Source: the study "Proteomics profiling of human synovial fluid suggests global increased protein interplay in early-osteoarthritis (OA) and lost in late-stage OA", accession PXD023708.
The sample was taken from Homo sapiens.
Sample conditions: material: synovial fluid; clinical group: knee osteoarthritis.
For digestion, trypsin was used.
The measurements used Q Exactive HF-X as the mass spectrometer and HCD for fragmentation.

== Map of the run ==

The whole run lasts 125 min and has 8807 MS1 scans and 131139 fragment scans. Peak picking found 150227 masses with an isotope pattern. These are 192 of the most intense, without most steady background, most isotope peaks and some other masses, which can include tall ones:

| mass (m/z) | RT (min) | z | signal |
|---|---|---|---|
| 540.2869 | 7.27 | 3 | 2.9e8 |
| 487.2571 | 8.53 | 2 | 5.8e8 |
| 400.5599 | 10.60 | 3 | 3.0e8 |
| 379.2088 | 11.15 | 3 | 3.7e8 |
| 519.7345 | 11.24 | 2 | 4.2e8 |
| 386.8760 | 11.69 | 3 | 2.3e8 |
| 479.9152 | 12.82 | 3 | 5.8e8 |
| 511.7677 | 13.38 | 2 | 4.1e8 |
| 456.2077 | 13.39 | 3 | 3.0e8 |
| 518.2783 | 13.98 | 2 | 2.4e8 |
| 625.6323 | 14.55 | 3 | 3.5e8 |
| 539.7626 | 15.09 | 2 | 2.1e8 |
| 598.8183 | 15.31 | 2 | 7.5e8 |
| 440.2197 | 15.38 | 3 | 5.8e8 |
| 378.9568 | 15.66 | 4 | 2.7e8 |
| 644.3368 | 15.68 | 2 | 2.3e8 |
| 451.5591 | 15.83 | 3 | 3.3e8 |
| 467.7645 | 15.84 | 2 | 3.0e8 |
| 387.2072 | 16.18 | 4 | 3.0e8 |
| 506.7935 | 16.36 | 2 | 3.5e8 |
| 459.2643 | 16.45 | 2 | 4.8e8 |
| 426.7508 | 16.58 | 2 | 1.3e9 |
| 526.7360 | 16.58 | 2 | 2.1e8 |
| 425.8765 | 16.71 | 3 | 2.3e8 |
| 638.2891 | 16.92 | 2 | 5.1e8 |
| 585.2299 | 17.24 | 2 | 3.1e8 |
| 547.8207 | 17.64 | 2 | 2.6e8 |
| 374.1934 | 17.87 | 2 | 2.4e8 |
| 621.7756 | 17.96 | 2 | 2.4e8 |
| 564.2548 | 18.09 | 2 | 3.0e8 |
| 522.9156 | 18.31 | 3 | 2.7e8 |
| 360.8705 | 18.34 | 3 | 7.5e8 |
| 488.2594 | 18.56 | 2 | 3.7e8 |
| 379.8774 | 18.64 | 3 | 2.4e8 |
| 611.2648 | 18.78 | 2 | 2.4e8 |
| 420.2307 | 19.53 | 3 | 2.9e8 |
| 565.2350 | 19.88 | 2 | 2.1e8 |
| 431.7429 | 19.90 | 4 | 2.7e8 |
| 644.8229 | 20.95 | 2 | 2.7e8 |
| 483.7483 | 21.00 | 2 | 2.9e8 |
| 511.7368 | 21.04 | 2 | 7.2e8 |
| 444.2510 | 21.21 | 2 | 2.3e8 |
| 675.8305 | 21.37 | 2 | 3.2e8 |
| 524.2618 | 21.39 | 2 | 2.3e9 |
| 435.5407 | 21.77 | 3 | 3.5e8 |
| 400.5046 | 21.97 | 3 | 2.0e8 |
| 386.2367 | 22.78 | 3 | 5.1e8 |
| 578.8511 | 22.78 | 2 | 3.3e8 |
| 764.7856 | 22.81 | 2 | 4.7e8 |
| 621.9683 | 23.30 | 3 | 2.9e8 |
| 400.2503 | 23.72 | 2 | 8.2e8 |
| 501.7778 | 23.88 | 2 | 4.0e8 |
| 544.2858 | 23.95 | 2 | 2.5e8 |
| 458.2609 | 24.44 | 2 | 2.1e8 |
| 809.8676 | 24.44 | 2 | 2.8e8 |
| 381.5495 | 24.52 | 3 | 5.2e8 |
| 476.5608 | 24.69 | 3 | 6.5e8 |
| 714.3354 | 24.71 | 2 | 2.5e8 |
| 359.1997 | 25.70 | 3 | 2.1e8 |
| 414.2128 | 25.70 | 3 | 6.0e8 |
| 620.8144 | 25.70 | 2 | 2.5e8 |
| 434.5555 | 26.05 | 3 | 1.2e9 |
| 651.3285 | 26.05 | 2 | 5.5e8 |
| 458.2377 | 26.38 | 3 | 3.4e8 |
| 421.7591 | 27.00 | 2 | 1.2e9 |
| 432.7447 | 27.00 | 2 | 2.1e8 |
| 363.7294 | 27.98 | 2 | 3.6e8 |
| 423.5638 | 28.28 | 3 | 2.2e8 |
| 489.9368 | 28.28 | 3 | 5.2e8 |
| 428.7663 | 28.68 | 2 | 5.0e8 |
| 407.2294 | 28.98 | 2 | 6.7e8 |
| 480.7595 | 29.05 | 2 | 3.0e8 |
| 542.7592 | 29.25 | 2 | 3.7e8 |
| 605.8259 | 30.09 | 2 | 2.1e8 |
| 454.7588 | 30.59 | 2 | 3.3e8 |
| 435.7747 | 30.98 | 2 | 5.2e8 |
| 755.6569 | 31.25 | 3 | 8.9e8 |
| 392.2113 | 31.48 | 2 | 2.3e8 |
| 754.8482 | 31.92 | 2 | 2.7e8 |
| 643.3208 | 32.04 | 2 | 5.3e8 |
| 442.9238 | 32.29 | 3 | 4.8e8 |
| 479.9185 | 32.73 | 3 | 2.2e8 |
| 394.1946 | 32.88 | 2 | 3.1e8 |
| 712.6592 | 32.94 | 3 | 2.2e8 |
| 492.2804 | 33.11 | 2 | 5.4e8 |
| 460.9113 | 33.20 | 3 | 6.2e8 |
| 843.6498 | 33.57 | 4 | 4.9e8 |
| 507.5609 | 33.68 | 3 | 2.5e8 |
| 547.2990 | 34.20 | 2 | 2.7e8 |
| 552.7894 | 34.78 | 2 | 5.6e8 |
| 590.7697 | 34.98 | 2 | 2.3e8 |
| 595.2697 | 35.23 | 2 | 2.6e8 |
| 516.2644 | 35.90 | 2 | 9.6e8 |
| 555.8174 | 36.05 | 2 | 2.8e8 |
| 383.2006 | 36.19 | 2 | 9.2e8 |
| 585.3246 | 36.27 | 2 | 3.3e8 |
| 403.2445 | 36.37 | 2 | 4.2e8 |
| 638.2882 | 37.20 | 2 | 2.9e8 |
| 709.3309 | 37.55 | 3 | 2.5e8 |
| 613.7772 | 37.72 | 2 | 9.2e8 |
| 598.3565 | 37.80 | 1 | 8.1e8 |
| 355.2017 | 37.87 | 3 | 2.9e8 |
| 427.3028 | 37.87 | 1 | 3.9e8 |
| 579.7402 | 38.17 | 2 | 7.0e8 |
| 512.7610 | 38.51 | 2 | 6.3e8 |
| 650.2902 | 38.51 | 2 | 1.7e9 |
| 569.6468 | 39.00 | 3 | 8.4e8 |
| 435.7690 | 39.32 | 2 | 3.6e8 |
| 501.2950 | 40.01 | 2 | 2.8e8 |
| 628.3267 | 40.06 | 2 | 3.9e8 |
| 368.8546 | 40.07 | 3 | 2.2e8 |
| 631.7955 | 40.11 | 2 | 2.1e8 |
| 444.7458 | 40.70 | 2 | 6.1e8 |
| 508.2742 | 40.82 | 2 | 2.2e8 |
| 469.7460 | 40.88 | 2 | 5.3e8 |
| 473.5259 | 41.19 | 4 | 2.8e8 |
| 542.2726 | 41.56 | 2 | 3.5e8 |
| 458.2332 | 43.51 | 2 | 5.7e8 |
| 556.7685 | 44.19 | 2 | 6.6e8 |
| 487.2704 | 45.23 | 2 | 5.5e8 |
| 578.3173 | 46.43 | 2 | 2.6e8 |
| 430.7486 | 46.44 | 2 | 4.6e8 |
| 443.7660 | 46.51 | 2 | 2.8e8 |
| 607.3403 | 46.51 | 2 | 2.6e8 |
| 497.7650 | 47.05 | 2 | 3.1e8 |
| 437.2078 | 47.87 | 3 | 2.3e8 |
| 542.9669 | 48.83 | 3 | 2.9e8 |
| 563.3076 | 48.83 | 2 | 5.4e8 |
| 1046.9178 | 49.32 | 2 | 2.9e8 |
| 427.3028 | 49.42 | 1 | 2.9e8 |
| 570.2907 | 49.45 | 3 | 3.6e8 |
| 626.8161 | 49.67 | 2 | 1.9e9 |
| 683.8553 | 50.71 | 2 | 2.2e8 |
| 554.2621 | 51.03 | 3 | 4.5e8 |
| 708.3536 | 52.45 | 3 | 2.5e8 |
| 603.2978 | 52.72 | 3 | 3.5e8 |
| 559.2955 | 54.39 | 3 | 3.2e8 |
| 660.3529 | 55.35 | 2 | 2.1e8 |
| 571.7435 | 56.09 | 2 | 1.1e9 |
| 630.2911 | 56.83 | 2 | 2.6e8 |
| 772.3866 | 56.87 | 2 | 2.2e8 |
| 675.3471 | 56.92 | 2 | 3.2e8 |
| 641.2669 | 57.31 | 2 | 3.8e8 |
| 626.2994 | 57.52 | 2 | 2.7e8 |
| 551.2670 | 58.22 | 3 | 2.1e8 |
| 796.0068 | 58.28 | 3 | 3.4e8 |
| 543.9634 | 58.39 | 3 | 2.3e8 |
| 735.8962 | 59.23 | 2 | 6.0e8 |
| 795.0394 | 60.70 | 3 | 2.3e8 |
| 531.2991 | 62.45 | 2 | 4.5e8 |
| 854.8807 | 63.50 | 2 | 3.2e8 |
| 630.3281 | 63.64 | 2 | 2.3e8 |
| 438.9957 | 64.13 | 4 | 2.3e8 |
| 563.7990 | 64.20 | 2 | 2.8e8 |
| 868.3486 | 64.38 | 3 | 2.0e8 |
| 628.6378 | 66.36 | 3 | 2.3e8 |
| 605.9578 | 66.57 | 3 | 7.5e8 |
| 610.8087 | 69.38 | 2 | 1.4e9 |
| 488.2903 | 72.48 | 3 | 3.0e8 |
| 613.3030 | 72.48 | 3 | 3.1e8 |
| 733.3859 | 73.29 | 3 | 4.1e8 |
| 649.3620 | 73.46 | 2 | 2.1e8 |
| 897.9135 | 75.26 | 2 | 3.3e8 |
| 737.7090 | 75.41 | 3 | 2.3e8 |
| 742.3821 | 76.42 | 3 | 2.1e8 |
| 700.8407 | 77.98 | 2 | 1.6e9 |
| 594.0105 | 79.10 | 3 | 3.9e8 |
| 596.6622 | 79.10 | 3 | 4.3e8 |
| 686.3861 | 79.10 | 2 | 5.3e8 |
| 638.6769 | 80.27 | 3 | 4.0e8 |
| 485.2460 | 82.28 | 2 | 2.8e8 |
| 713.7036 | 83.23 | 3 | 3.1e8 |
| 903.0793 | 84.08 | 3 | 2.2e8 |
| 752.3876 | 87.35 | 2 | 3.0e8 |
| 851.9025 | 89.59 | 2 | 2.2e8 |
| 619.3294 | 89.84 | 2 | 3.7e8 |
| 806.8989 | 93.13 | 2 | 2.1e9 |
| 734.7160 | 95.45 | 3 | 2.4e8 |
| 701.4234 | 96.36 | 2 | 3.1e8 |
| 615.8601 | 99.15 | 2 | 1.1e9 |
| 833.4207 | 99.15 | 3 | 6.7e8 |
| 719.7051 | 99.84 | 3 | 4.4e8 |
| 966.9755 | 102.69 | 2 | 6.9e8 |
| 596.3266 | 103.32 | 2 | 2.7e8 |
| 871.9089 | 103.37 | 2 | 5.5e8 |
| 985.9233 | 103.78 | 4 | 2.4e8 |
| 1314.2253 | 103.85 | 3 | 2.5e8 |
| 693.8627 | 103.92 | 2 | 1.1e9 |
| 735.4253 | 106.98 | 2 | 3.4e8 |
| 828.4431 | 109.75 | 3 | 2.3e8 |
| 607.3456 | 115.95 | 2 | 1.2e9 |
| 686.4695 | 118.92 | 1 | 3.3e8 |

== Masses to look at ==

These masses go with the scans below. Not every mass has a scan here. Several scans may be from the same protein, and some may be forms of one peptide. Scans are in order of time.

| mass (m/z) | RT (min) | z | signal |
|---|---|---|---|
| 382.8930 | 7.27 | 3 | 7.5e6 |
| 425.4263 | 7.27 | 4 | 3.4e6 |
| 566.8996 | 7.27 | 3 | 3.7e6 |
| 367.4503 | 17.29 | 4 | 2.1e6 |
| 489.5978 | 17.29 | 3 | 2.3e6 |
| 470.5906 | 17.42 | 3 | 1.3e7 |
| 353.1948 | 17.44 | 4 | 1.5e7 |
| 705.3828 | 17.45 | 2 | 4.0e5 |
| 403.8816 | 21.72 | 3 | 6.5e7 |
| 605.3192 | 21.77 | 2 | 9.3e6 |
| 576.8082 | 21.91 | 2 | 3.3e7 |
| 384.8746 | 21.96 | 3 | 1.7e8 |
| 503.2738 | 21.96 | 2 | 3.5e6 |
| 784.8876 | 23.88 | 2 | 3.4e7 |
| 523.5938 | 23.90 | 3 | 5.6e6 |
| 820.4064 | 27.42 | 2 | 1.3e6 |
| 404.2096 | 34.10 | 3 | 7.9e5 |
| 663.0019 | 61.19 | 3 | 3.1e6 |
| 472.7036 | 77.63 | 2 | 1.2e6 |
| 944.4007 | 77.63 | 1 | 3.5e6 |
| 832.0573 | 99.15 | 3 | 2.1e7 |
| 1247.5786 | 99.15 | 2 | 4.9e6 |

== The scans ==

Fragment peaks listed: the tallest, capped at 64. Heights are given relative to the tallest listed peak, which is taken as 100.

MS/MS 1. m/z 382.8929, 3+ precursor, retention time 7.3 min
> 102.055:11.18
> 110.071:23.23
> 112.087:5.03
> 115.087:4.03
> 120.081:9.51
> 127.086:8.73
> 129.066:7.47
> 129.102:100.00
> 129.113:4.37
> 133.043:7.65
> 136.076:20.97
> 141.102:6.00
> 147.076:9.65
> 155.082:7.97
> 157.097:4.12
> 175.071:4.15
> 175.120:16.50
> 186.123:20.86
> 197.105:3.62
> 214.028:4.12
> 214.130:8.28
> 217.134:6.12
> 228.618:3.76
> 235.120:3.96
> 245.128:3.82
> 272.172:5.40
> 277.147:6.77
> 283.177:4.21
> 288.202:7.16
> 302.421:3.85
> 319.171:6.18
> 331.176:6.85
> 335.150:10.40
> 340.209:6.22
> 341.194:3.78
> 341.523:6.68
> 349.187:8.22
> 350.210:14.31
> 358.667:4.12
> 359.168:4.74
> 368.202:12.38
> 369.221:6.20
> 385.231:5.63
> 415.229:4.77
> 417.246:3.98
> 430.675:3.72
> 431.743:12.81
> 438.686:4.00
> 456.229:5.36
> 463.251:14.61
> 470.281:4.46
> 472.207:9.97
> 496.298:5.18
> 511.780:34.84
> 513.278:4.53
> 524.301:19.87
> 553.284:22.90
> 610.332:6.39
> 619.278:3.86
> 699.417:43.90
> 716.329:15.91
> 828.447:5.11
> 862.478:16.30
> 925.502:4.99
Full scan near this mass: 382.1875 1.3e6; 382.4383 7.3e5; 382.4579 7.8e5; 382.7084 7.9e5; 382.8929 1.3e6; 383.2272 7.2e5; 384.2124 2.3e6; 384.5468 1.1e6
Suggested sequence: VGKYPK[Carbamidomethyl]ELR
Assignment confidence: 0.70
Source protein: Complement C3 (C3, P01024), if the peptide is right
Fragment matches:
175.120	y(1)+
288.202	y(2)+
417.246	y(3)+
699.417	y(5)+
350.210	y(5)++
862.478	y(6)+
431.743	y(6)++
524.301	y(8)++
157.097	b(2)+
129.102	a(2)+
349.187	int. GKY
102.055	imm. E
112.087	imm. R-NH3
129.113	imm. R
136.076	imm. Y

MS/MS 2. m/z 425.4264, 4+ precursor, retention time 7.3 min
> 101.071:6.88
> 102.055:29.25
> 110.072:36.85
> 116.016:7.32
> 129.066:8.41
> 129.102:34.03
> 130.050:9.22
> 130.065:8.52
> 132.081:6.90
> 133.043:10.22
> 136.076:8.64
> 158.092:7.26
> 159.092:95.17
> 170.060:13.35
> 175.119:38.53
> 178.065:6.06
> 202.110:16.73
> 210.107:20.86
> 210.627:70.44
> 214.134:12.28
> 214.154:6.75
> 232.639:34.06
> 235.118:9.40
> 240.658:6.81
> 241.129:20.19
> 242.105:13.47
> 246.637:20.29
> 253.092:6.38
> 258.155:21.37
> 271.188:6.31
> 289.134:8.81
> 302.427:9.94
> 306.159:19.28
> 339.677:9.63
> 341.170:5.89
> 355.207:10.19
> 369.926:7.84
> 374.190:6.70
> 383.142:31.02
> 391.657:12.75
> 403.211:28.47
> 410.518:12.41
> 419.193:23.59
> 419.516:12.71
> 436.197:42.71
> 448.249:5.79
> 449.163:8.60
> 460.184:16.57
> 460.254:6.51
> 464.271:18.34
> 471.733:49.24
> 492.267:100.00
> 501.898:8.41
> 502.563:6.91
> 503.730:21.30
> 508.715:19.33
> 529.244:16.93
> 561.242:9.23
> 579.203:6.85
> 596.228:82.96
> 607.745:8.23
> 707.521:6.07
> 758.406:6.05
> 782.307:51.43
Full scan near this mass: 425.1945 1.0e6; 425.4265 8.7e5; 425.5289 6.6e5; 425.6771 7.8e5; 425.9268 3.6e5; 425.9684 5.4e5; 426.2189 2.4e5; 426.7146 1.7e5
Suggested sequence: KC[Carbamidomethyl]C[Carbamidomethyl]EDGM[Oxidation]RENPMR
Assignment confidence: 0.90
Source protein: Complement C3 (C3, P01024)
Fragment matches:
175.119	y(1)+
306.159	y(2)+
403.211	y(3)+
202.110	y(3)++
503.730	y(8)++
561.242	y(9)++
289.134	b(2)+
449.163	b(3)+
158.092	y(1)-NH3+
471.733	y(8)-CH4SO++
529.244	y(9)-CH4SO++
102.055	imm. E
133.043	imm. C(cam)

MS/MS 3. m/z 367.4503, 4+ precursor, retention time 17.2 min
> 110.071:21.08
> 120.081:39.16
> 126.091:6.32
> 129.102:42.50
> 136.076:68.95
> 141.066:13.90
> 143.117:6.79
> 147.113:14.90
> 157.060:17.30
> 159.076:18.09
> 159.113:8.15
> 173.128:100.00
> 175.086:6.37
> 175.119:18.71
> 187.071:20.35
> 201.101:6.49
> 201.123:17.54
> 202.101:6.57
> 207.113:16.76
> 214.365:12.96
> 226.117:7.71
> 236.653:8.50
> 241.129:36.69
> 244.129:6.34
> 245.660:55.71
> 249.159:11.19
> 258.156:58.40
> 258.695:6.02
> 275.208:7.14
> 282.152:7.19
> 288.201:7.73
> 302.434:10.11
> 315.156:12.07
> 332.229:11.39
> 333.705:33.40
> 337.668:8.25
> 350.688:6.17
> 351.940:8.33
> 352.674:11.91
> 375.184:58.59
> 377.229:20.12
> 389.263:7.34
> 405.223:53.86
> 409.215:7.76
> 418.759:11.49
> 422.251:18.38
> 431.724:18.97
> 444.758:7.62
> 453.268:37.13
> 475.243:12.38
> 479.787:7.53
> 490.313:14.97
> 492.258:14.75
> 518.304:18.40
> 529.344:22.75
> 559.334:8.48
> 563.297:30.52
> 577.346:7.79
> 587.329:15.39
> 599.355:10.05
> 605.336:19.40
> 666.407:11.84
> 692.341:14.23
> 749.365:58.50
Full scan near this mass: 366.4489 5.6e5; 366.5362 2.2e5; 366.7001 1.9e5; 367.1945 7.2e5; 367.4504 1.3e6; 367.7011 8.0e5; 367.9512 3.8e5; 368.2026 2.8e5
Suggested sequence: TRFISLGEAC[Carbamidomethyl]K[Carbamidomethyl]K
Assignment confidence: 0.90
Source protein: Complement C3 (C3, P01024)
Fragment matches:
147.113	y(1)+
332.229	y(2)+
492.258	y(3)+
563.297	y(4)+
282.152	y(4)++
692.341	y(5)+
749.365	y(6)+
375.184	y(6)++
431.724	y(7)++
475.243	y(8)++
258.156	b(2)+
405.223	b(3)+
518.304	b(4)+
605.336	b(5)+
129.102	y(1)-H2O+
337.668	y(5)-H2O++
241.129	b(2)-NH3+
587.329	b(5)-H2O+
377.229	a(3)+
490.313	a(4)+
577.346	a(5)+
120.081	imm. F

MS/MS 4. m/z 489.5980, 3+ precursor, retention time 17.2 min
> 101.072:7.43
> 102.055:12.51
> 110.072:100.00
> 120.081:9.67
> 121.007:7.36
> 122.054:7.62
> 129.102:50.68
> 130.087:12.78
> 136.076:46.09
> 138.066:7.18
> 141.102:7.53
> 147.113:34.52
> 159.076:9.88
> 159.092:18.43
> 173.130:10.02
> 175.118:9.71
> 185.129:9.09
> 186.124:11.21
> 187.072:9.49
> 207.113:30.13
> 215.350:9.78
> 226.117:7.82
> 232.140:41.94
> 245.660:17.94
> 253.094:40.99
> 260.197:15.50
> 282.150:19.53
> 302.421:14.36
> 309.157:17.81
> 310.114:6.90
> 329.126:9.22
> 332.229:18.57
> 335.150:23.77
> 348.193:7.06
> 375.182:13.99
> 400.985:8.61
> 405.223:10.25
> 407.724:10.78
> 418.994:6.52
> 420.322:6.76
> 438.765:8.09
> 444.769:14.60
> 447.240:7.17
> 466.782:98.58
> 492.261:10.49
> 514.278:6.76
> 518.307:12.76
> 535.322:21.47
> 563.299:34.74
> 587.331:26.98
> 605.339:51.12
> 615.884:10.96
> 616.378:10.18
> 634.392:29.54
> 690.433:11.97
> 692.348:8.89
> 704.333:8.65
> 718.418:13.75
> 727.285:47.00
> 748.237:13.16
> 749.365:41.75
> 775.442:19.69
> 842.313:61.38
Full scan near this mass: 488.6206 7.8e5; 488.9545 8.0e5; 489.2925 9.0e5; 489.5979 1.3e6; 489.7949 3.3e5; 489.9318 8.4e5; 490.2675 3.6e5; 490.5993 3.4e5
Same neutral mass as scan 3, in a different charge state and at about the same time. Recurring here: that scan's y(1)+, y(2)+, y(3)+, y(4)+, y(4)++, y(5)+, y(6)+ and y(6)++.
Suggested sequence: TRFISLGEAC[Carbamidomethyl]K[Carbamidomethyl]K
Assignment confidence: 0.90
Source protein: Complement C3 (C3, P01024)
Fragment matches:
147.113	y(1)+
332.229	y(2)+
492.261	y(3)+
563.299	y(4)+
282.150	y(4)++
692.348	y(5)+
749.365	y(6)+
375.182	y(6)++
405.223	b(3)+
518.307	b(4)+
605.339	b(5)+
718.418	b(6)+
775.442	b(7)+
129.102	y(1)-H2O+
130.087	y(1)-NH3+
587.331	b(5)-H2O+
690.433	a(6)+
348.193	int. FIS
102.055	imm. E
120.081	imm. F

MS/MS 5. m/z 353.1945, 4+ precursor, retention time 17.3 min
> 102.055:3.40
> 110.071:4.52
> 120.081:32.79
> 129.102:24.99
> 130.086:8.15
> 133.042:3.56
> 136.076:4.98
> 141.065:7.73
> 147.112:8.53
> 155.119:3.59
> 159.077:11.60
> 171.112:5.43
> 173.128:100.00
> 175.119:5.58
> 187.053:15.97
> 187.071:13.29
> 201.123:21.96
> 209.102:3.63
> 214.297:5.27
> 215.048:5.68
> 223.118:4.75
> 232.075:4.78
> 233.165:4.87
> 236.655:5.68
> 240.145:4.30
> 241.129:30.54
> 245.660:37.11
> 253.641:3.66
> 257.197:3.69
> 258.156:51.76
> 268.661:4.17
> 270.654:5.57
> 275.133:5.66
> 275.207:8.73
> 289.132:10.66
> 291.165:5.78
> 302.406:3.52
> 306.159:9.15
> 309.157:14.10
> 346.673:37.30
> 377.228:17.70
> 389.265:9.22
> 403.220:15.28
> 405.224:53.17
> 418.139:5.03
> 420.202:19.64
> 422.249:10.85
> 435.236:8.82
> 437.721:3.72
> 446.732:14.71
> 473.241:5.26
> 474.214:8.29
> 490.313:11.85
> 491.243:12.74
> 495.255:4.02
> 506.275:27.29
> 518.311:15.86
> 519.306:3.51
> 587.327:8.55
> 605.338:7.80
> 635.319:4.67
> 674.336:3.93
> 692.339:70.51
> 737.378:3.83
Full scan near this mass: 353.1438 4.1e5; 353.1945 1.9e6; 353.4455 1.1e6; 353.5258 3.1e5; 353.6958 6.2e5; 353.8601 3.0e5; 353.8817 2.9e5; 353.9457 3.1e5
Against scan 3, the neutral mass is about 57.02 Da lighter. Recurring here: that scan's b(2)+, b(3)+, b(4)+, b(5)+ and y(1)+. Shifted by that mass, divided by the ion's charge: that scan's y(2)+ to 275.207, y(3)+ to 435.236, y(4)+ to 506.275, y(4)++ to 253.641, y(5)+ to 635.319.
Suggested sequence: TRFISLGEAC[Carbamidomethyl]KK
Assignment confidence: 0.99
Source protein: Complement C3 (C3, P01024)
Fragment matches:
147.112	y(1)+
275.207	y(2)+
435.236	y(3)+
506.275	y(4)+
253.641	y(4)++
635.319	y(5)+
692.339	y(6)+
346.673	y(6)++
403.220	y(7)++
446.732	y(8)++
258.156	b(2)+
405.224	b(3)+
518.311	b(4)+
605.338	b(5)+
129.102	y(1)-H2O+
130.086	y(1)-NH3+
257.197	y(2)-H2O+
309.157	y(5)-H2O++
437.721	y(8)-H2O++
240.145	b(2)-H2O+
241.129	b(2)-NH3+
587.327	b(5)-H2O+
377.228	a(3)+
490.313	a(4)+
159.077	int. GE-CO
171.112	int. LG
173.128	int. IS-CO
187.071	int. GE
201.123	int. IS
232.075	int. AC[Carbamidomethyl]
289.132	int. C[Carbamidomethyl]K
418.139	int. GEAC[Carbamidomethyl]
102.055	imm. E
120.081	imm. F
133.042	imm. C(cam)

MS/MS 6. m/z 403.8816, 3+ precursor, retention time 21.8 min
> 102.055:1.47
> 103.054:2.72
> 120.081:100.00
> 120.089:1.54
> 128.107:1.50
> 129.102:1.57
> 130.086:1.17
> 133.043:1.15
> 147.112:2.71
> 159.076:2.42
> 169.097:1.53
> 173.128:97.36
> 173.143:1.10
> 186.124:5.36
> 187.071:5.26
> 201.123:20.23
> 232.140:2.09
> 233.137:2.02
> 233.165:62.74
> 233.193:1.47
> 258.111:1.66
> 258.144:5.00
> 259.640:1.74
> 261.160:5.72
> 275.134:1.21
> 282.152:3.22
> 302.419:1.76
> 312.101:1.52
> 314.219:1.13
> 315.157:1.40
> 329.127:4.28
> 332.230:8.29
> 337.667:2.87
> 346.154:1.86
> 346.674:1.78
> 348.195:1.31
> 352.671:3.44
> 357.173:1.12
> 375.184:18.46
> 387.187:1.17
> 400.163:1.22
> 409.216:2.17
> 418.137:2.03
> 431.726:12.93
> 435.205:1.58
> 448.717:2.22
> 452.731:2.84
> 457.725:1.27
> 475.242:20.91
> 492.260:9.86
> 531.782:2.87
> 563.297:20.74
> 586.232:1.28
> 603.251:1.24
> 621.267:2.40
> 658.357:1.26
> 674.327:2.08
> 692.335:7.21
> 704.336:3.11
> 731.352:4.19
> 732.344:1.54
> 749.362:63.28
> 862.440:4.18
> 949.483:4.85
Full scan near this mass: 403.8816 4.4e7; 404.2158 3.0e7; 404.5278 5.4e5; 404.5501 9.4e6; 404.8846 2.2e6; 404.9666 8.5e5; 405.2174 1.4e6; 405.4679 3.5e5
Compared with scan 3, the neutral mass is about 257.15 Da lighter. Recurring here: scan 3's y(3)+, y(4)+, y(4)++, y(5)+, y(6)+, y(6)++, y(7)++ and y(8)++. Moved by the same mass: scan 3's b(4)+ to 261.160 (b(2)+ here), b(5)+ to 348.195 (b(3)+ here).
Suggested sequence: FISLGEAC[Carbamidomethyl]K[Carbamidomethyl]K
Assignment confidence: 0.90
Source protein: Complement C3 (C3, P01024)
Fragment matches:
147.112	y(1)+
332.230	y(2)+
492.260	y(3)+
563.297	y(4)+
282.152	y(4)++
692.335	y(5)+
346.674	y(5)++
749.362	y(6)+
375.184	y(6)++
862.440	y(7)+
431.726	y(7)++
949.483	y(8)+
475.242	y(8)++
531.782	y(9)++
261.160	b(2)+
348.195	b(3)+
129.102	y(1)-H2O+
130.086	y(1)-NH3+
314.219	y(2)-H2O+
674.327	y(5)-H2O+
337.667	y(5)-H2O++
731.352	y(6)-H2O+
233.165	a(2)+
159.076	int. GE-CO
173.128	int. IS-CO
187.071	int. GE
201.123	int. IS
258.111	int. GEA
258.144	int. SLG
346.154	int. C[Carbamidomethyl]K[Carbamidomethyl]
387.187	int. SLGE
418.137	int. GEAC[Carbamidomethyl]
102.055	imm. E
120.081	imm. F
133.043	imm. C(cam)

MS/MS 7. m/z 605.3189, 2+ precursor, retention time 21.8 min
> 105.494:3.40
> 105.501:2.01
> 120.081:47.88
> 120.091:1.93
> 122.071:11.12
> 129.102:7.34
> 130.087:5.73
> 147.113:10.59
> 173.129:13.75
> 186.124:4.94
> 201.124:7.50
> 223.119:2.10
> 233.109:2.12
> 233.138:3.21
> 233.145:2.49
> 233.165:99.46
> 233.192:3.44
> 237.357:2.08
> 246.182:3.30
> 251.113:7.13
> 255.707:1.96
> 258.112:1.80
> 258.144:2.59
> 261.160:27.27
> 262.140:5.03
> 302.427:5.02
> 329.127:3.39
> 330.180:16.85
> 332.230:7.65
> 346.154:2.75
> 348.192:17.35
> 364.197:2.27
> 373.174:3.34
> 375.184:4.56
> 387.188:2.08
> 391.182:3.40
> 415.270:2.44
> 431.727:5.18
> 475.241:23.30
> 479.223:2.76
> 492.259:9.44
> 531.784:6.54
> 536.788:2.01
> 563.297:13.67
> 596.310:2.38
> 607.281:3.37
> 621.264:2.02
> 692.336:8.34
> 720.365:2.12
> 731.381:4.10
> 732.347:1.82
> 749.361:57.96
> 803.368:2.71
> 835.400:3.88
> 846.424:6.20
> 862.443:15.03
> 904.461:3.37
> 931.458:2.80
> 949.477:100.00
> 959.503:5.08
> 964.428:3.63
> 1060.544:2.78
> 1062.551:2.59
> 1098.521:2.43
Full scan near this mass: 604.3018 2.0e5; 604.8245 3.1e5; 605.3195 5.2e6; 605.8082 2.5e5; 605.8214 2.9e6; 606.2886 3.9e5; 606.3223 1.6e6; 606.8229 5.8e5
Same neutral mass as scan 6, in a different charge state and at about the same time. Recurring here: that scan's y(5)+, y(6)+, y(6)++, y(7)+, y(7)++, y(8)+, y(8)++ and y(9)++.
Suggested sequence: FISLGEAC[Carbamidomethyl]K[Carbamidomethyl]K
Assignment confidence: 0.90
Source protein: Complement C3 (C3, P01024)
Fragment matches:
147.113	y(1)+
332.230	y(2)+
492.259	y(3)+
563.297	y(4)+
692.336	y(5)+
749.361	y(6)+
375.184	y(6)++
862.443	y(7)+
431.727	y(7)++
949.477	y(8)+
475.241	y(8)++
1062.551	y(9)+
531.784	y(9)++
261.160	b(2)+
348.192	b(3)+
129.102	y(1)-H2O+
130.087	y(1)-NH3+
931.458	y(8)-H2O+
330.180	b(3)-H2O+
233.165	a(2)+
596.310	precursor-H2O++
173.129	int. IS-CO
201.124	int. IS
258.144	int. SLG
346.154	int. C[Carbamidomethyl]K[Carbamidomethyl]
387.188	int. SLGE
120.081	imm. F

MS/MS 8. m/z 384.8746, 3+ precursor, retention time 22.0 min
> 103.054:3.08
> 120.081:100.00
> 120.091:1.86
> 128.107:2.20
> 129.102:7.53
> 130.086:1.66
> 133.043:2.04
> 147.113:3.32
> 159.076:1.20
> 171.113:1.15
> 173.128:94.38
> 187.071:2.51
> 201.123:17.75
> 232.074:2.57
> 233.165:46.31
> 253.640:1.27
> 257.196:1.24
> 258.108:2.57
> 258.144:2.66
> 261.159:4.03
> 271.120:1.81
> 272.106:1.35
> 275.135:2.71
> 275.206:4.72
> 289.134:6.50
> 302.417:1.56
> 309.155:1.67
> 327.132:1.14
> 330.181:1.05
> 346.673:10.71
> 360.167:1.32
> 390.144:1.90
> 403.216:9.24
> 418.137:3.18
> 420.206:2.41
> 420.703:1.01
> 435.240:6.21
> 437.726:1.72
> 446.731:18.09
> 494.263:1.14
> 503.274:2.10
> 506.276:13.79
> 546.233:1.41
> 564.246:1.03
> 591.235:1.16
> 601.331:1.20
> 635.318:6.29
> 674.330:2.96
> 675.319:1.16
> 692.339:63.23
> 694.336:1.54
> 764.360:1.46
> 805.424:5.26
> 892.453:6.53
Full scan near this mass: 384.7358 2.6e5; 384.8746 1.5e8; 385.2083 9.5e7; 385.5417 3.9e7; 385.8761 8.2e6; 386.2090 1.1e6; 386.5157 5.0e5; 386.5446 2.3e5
Compared with scan 6, the neutral mass is about 57.02 Da lighter. Recurring here: that scan's b(2)+ and y(1)+. Shifted by that mass, divided by the ion's charge: scan 6's y(2)+ to 275.206, y(3)+ to 435.240, y(4)+ to 506.276, y(4)++ to 253.640, y(5)+ to 635.318.
Suggested sequence: FISLGEAC[Carbamidomethyl]KK
Assignment confidence: 0.99
Source protein: Complement C3 (C3, P01024)
Fragment matches:
147.113	y(1)+
275.206	y(2)+
435.240	y(3)+
506.276	y(4)+
253.640	y(4)++
635.318	y(5)+
692.339	y(6)+
346.673	y(6)++
805.424	y(7)+
403.216	y(7)++
892.453	y(8)+
446.731	y(8)++
503.274	y(9)++
261.159	b(2)+
129.102	y(1)-H2O+
130.086	y(1)-NH3+
257.196	y(2)-H2O+
309.155	y(5)-H2O++
674.330	y(6)-H2O+
675.319	y(6)-NH3+
437.726	y(8)-H2O++
494.263	y(9)-H2O++
330.181	b(3)-H2O+
233.165	a(2)+
159.076	int. GE-CO
171.113	int. LG
173.128	int. IS-CO
187.071	int. GE
201.123	int. IS
232.074	int. AC[Carbamidomethyl]
258.108	int. GEA
258.144	int. SLG
289.134	int. C[Carbamidomethyl]K
360.167	int. AC[Carbamidomethyl]K
418.137	int. GEAC[Carbamidomethyl]
120.081	imm. F
133.043	imm. C(cam)

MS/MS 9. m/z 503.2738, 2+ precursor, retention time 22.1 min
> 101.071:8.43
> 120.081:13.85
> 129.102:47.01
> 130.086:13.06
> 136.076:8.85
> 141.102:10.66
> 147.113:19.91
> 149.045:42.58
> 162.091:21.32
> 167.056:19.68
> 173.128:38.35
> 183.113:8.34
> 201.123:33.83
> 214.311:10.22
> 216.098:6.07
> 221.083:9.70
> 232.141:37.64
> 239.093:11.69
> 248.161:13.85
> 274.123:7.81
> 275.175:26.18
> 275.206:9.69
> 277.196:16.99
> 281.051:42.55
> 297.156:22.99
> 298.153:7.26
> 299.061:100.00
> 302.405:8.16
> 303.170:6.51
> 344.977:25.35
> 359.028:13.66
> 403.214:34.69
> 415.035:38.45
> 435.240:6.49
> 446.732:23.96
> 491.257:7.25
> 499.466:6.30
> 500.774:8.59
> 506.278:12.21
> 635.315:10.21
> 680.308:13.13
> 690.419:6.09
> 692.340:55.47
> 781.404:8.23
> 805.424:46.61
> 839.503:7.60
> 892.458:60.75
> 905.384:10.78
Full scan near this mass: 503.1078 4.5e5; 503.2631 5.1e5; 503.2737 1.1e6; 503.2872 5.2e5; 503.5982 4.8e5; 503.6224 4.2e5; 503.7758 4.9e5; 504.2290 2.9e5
Relative to scan 8, this peptide measures about 147.07 Da lighter. The two peak together, so the shorter may have broken off the longer in the ion source. The peaks in common include that scan's y(3)+, y(4)+, y(5)+, y(6)+, y(7)+, y(7)++, y(8)+ and y(8)++.
Suggested sequence: ISLGEAC[Carbamidomethyl]KK
Assignment confidence: 0.99
Source protein: Complement C3 (C3, P01024)
Fragment matches:
147.113	y(1)+
275.206	y(2)+
435.240	y(3)+
506.278	y(4)+
635.315	y(5)+
692.340	y(6)+
805.424	y(7)+
403.214	y(7)++
892.458	y(8)+
446.732	y(8)++
201.123	b(2)+
129.102	y(1)-H2O+
130.086	y(1)-NH3+
183.113	b(2)-H2O+
173.128	a(2)+

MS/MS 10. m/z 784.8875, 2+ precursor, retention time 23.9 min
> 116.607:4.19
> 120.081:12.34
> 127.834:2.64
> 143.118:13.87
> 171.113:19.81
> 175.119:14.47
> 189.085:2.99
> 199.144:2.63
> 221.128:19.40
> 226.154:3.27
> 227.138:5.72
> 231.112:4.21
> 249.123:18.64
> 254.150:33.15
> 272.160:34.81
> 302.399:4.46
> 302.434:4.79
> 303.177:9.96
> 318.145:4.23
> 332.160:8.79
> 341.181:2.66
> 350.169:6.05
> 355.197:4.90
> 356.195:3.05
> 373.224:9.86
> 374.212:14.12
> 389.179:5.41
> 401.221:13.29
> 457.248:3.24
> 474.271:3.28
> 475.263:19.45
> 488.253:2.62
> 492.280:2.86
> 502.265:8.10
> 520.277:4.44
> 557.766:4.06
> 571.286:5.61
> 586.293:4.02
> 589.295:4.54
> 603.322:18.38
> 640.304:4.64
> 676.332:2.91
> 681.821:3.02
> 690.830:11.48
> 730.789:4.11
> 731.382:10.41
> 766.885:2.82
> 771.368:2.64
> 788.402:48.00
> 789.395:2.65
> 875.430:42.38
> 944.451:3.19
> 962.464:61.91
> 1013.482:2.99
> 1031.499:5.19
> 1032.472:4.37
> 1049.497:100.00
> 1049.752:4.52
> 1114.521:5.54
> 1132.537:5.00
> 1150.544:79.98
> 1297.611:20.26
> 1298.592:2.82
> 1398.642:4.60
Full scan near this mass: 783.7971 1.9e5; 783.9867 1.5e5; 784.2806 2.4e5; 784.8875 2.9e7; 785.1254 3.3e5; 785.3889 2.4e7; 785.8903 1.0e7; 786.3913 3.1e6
Suggested sequence: GLTFTSSSGQQTAQR
Assignment confidence: 0.99
Source protein: Complement C3 (C3, P01024)
Fragment matches:
175.119	y(1)+
303.177	y(2)+
374.212	y(3)+
475.263	y(4)+
603.322	y(5)+
731.382	y(6)+
788.402	y(7)+
875.430	y(8)+
962.464	y(9)+
1049.497	y(10)+
1150.544	y(11)+
1297.611	y(12)+
171.113	b(2)+
272.160	b(3)+
520.277	b(5)+
457.248	y(4)-H2O+
586.293	y(5)-NH3+
771.368	y(7)-NH3+
944.451	y(9)-H2O+
1032.472	y(10)-NH3+
1132.537	y(11)-H2O+
640.304	y(12)-H2O++
690.830	y(13)-H2O++
254.150	b(3)-H2O+
401.221	b(4)-H2O+
502.265	b(5)-H2O+
589.295	b(6)-H2O+
676.332	b(7)-H2O+
143.118	a(2)+
492.280	a(5)+
189.085	int. TS
221.128	int. TF-CO
231.112	int. TF-H2O
249.123	int. TF
332.160	int. TFT-H2O
350.169	int. TFT
120.081	imm. F

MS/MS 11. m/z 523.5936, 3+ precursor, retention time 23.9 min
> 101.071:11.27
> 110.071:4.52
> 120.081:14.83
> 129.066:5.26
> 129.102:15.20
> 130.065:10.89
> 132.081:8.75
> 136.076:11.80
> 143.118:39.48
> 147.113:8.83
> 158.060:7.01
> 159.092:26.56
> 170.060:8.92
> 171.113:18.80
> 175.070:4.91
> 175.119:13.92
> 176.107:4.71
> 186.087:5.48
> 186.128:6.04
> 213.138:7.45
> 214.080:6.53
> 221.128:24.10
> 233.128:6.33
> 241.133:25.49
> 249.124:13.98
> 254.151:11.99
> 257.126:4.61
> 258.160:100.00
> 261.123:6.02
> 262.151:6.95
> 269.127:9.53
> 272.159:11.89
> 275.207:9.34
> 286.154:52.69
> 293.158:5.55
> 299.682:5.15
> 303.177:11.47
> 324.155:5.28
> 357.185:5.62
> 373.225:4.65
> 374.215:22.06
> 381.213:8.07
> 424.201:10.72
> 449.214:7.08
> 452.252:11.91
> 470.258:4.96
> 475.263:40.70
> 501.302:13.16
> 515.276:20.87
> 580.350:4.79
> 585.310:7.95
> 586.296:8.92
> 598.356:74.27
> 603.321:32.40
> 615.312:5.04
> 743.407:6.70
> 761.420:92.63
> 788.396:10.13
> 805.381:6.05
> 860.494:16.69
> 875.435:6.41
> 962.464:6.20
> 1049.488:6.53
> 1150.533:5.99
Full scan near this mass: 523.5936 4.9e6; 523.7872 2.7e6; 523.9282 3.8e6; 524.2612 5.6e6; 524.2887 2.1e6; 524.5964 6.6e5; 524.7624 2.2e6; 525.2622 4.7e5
The same neutral mass as scan 10, at another charge and at about the same time. The peaks in common include that scan's y(3)+, y(4)+, y(5)+, y(7)+, y(8)+, y(9)+, y(10)+ and y(11)+.
Suggested sequence: GLTFTSSSGQQTAQR
Assignment confidence: 0.99
Source protein: Complement C3 (C3, P01024)
Fragment matches:
175.119	y(1)+
303.177	y(2)+
374.215	y(3)+
475.263	y(4)+
603.321	y(5)+
788.396	y(7)+
875.435	y(8)+
962.464	y(9)+
1049.488	y(10)+
1150.533	y(11)+
171.113	b(2)+
272.159	b(3)+
286.154	y(2)-NH3+
357.185	y(3)-NH3+
585.310	y(5)-H2O+
586.296	y(5)-NH3+
293.158	y(5)-H2O++
254.151	b(3)-H2O+
143.118	a(2)+
101.071	imm. Q
120.081	imm. F

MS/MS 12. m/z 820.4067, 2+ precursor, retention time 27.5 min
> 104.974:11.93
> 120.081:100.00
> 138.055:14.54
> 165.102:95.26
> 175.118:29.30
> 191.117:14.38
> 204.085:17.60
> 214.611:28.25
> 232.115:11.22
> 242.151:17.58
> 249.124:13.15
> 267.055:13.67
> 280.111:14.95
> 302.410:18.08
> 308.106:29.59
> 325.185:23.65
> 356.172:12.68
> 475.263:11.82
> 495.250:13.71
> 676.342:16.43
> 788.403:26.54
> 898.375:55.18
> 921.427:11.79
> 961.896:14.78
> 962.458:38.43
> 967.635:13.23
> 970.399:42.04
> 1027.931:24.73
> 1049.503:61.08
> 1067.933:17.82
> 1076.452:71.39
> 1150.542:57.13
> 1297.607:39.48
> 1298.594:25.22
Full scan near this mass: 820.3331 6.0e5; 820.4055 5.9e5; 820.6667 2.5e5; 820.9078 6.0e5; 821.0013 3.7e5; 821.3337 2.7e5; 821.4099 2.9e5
Relative to scan 10, the neutral mass is about 71.04 Da heavier. The peaks in common include that scan's y(1)+, y(4)+, y(7)+, y(9)+, y(10)+, y(11)+ and y(12)+. Shifted by that mass: that scan's b(2)+ to 242.151 (b(3)+ here).
Suggested sequence: AGLTFTSSSGQQTAQR
Assignment confidence: 0.99
Source protein: Complement C3 (C3, P01024)
Fragment matches:
175.118	y(1)+
475.263	y(4)+
788.403	y(7)+
962.458	y(9)+
1049.503	y(10)+
1150.542	y(11)+
1297.607	y(12)+
242.151	b(3)+
325.185	b(4)-H2O+
249.124	int. TF
120.081	imm. F

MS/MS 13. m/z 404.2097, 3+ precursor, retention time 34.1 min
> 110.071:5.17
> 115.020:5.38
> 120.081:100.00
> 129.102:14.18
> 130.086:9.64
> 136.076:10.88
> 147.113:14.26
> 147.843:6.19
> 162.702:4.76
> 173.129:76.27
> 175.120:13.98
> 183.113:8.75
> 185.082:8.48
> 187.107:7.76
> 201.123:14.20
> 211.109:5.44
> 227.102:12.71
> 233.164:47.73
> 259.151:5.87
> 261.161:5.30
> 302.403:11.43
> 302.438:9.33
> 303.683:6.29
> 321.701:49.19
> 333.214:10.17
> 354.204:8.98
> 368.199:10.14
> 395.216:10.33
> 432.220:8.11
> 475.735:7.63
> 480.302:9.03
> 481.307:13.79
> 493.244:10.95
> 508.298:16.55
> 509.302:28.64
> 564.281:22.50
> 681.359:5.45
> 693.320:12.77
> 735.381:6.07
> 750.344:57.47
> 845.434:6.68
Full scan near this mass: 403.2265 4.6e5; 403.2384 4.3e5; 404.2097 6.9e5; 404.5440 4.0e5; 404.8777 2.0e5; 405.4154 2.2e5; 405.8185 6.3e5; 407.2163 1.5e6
Relative to scan 7, this peptide measures about 0.98 Da heavier. Shared peaks include scan 7's b(2)+ and y(1)+. Moved by the same mass: that scan's y(2)+ to 333.214, y(3)+ to 493.244, y(4)+ to 564.281, y(5)+ to 693.320, y(6)+ to 750.344.
Suggested sequence: FISLGEAC[Carbamidomethyl]K[Carboxymethyl]K
Assignment confidence: 0.75
Source protein: Complement C3 (C3, P01024), if the peptide is right
Fragment matches:
147.113	y(1)+
333.214	y(2)+
493.244	y(3)+
564.281	y(4)+
693.320	y(5)+
750.344	y(6)+
432.220	y(7)++
475.735	y(8)++
261.161	b(2)+
129.102	y(1)-H2O+
130.086	y(1)-NH3+
233.164	a(2)+
173.129	int. IS-CO
183.113	int. IS-H2O
201.123	int. IS
120.081	imm. F

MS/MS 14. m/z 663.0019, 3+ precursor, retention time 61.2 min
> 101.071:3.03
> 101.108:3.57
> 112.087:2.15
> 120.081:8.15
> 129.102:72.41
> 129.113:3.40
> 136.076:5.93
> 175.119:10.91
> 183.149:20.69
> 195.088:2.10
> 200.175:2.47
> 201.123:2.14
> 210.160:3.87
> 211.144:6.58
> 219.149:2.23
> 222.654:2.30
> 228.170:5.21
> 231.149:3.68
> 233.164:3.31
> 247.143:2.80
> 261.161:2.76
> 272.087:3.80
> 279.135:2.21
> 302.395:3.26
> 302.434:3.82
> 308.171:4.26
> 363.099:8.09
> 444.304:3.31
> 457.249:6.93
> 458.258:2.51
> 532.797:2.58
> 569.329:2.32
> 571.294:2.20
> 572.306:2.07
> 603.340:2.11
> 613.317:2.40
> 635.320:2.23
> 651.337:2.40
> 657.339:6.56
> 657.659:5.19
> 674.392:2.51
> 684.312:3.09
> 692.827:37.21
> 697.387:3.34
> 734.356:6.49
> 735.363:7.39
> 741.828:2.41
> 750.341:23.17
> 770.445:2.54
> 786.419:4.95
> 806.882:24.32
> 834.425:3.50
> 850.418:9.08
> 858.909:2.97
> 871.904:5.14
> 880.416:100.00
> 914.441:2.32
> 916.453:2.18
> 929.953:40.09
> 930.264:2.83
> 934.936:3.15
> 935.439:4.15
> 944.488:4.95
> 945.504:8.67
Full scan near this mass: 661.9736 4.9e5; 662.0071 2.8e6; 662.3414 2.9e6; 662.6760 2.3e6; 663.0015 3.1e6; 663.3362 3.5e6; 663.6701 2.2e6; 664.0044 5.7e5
Suggested sequence: KVFLDC[Carbamidomethyl]C[Carbamidomethyl]NYITELRR
Assignment confidence: 0.99
Source protein: Complement C3 (C3, P01024)
Fragment matches:
175.119	y(1)+
444.304	y(3)+
222.654	y(3)++
674.392	y(5)+
532.797	y(8)++
692.827	y(10)++
750.341	y(11)++
806.882	y(12)++
880.416	y(13)++
929.953	y(14)++
228.170	b(2)+
770.445	y(6)-NH3+
684.312	y(10)-NH3++
741.828	y(11)-NH3++
871.904	y(13)-NH3++
210.160	b(2)-H2O+
211.144	b(2)-NH3+
101.108	a(1)+
200.175	a(2)+
219.149	int. VF-CO
233.164	int. FL-CO
247.143	int. VF
261.161	int. FL
112.087	imm. R-NH3
120.081	imm. F
129.113	imm. R
136.076	imm. Y
Probable second peptide in the scan: GHLFLQTDQPIYNPGQR [z=3] - b(2)+ 195.088, b(3)+ 308.171, y(4)+ 457.249, y(5)+ 571.294, y(6)+ 734.356, y(8)+ 944.488

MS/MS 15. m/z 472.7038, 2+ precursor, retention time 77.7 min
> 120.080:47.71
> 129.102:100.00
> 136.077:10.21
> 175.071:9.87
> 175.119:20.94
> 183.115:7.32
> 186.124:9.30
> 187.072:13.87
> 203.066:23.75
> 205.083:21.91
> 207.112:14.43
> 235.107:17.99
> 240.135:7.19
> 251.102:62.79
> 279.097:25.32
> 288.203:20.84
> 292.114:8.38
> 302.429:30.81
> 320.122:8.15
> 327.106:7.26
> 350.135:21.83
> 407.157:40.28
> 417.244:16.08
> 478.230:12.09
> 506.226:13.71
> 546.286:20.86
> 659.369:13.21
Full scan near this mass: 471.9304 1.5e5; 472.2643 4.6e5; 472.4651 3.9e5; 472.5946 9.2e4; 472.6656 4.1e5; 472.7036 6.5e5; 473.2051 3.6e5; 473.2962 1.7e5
Suggested sequence: DYAGVFSDA
Assignment confidence: 0.99
Source protein: Complement C3 (C3, P01024)
Fragment matches:
205.083	y(2)+
292.114	y(3)+
279.097	b(2)+
350.135	b(3)+
407.157	b(4)+
506.226	b(5)+
187.072	y(2)-H2O+
251.102	a(2)+
478.230	a(5)+
175.071	int. SD-CO
203.066	int. SD
207.112	int. YA-CO
235.107	int. YA
120.080	imm. F
136.077	imm. Y

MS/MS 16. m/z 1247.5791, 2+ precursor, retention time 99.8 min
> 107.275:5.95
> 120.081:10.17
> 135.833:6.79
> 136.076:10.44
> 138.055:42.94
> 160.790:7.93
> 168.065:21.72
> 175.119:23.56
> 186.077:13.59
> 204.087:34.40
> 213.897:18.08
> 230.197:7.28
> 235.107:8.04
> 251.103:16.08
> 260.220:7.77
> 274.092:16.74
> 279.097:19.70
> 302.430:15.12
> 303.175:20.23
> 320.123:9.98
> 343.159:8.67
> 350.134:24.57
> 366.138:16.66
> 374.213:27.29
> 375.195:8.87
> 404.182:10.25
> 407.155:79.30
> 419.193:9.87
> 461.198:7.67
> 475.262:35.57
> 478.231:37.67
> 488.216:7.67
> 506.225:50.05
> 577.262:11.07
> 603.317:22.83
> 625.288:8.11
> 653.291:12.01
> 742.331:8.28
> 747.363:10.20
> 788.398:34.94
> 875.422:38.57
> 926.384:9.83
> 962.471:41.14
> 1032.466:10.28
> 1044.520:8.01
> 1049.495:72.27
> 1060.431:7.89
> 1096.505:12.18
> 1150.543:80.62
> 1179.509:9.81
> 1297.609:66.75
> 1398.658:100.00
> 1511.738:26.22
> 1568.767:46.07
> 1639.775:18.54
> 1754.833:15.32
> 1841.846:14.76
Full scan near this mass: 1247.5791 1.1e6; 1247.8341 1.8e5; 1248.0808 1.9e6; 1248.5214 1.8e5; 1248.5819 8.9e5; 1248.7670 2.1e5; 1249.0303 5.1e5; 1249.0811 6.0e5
Against scan 12, the neutral mass is about 854.34 Da heavier. The peaks in common include scan 12's y(1)+, y(4)+, y(7)+, y(9)+, y(10)+, y(11)+ and y(12)+. Moved by the same mass: scan 12's b(3)+ to 1096.505 (b(11)+ here).
Suggested sequence: DYAGVFSDAGLTFTSSSGQQTAQR
Assignment confidence: 0.99
Source protein: Complement C3 (C3, P01024)
Fragment matches:
175.119	y(1)+
303.175	y(2)+
374.213	y(3)+
475.262	y(4)+
603.317	y(5)+
788.398	y(7)+
875.422	y(8)+
962.471	y(9)+
1049.495	y(10)+
1150.543	y(11)+
1297.609	y(12)+
1398.658	y(13)+
1511.738	y(14)+
1568.767	y(15)+
1639.775	y(16)+
1754.833	y(17)+
1841.846	y(18)+
279.097	b(2)+
350.134	b(3)+
407.155	b(4)+
506.225	b(5)+
653.291	b(6)+
926.384	b(9)+
1096.505	b(11)+
1032.466	y(10)-NH3+
747.363	y(14)-H2O++
488.216	b(5)-H2O+
251.103	a(2)+
478.231	a(5)+
235.107	int. YA
120.081	imm. F
136.076	imm. Y

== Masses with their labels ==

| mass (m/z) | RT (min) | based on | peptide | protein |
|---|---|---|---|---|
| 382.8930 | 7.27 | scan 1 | VGKYPK[Carbamidomethyl]ELR (uncertain) | C3, if the peptide is right |
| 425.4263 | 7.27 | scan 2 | KC[Carbamidomethyl]C[Carbamidomethyl]EDGM[Oxidation]RENPMR | C3 |
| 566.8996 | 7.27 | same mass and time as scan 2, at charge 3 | KC[Carbamidomethyl]C[Carbamidomethyl]EDGM[Oxidation]RENPMR | C3 |
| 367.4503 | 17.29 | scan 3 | TRFISLGEAC[Carbamidomethyl]K[Carbamidomethyl]K | C3 |
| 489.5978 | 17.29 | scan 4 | TRFISLGEAC[Carbamidomethyl]K[Carbamidomethyl]K | C3 |
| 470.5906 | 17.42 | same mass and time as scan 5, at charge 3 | TRFISLGEAC[Carbamidomethyl]KK | C3 |
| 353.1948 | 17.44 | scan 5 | TRFISLGEAC[Carbamidomethyl]KK | C3 |
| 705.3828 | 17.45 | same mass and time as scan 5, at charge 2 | TRFISLGEAC[Carbamidomethyl]KK | C3 |
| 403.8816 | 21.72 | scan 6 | FISLGEAC[Carbamidomethyl]K[Carbamidomethyl]K | C3 |
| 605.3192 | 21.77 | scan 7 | FISLGEAC[Carbamidomethyl]K[Carbamidomethyl]K | C3 |
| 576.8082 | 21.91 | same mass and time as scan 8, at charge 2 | FISLGEAC[Carbamidomethyl]KK | C3 |
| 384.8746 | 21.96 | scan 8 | FISLGEAC[Carbamidomethyl]KK | C3 |
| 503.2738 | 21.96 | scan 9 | ISLGEAC[Carbamidomethyl]KK | C3 |
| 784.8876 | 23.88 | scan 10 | GLTFTSSSGQQTAQR | C3 |
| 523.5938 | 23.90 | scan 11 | GLTFTSSSGQQTAQR | C3 |
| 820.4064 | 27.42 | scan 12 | AGLTFTSSSGQQTAQR | C3 |
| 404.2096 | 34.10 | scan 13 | FISLGEAC[Carbamidomethyl]K[Carboxymethyl]K (uncertain) | C3, if the peptide is right |
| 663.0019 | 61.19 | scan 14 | KVFLDC[Carbamidomethyl]C[Carbamidomethyl]NYITELRR | C3 |
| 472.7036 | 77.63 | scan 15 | DYAGVFSDA | C3 |
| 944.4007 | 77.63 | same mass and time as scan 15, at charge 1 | DYAGVFSDA | C3 |
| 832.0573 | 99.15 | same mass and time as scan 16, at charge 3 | DYAGVFSDAGLTFTSSSGQQTAQR | C3 |
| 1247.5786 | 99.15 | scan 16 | DYAGVFSDAGLTFTSSSGQQTAQR | C3 |

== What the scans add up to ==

- Scans 2, 3, 4, 5, 6, 7, 8, 9, 10, 11, 12, 14, 15 and 16: 9 peptides of Complement C3 (C3, P01024). These scans cover residues 634-657, 692-704 and 711-736 of its 1663 residues. Scans 1 and 13 may belong here too.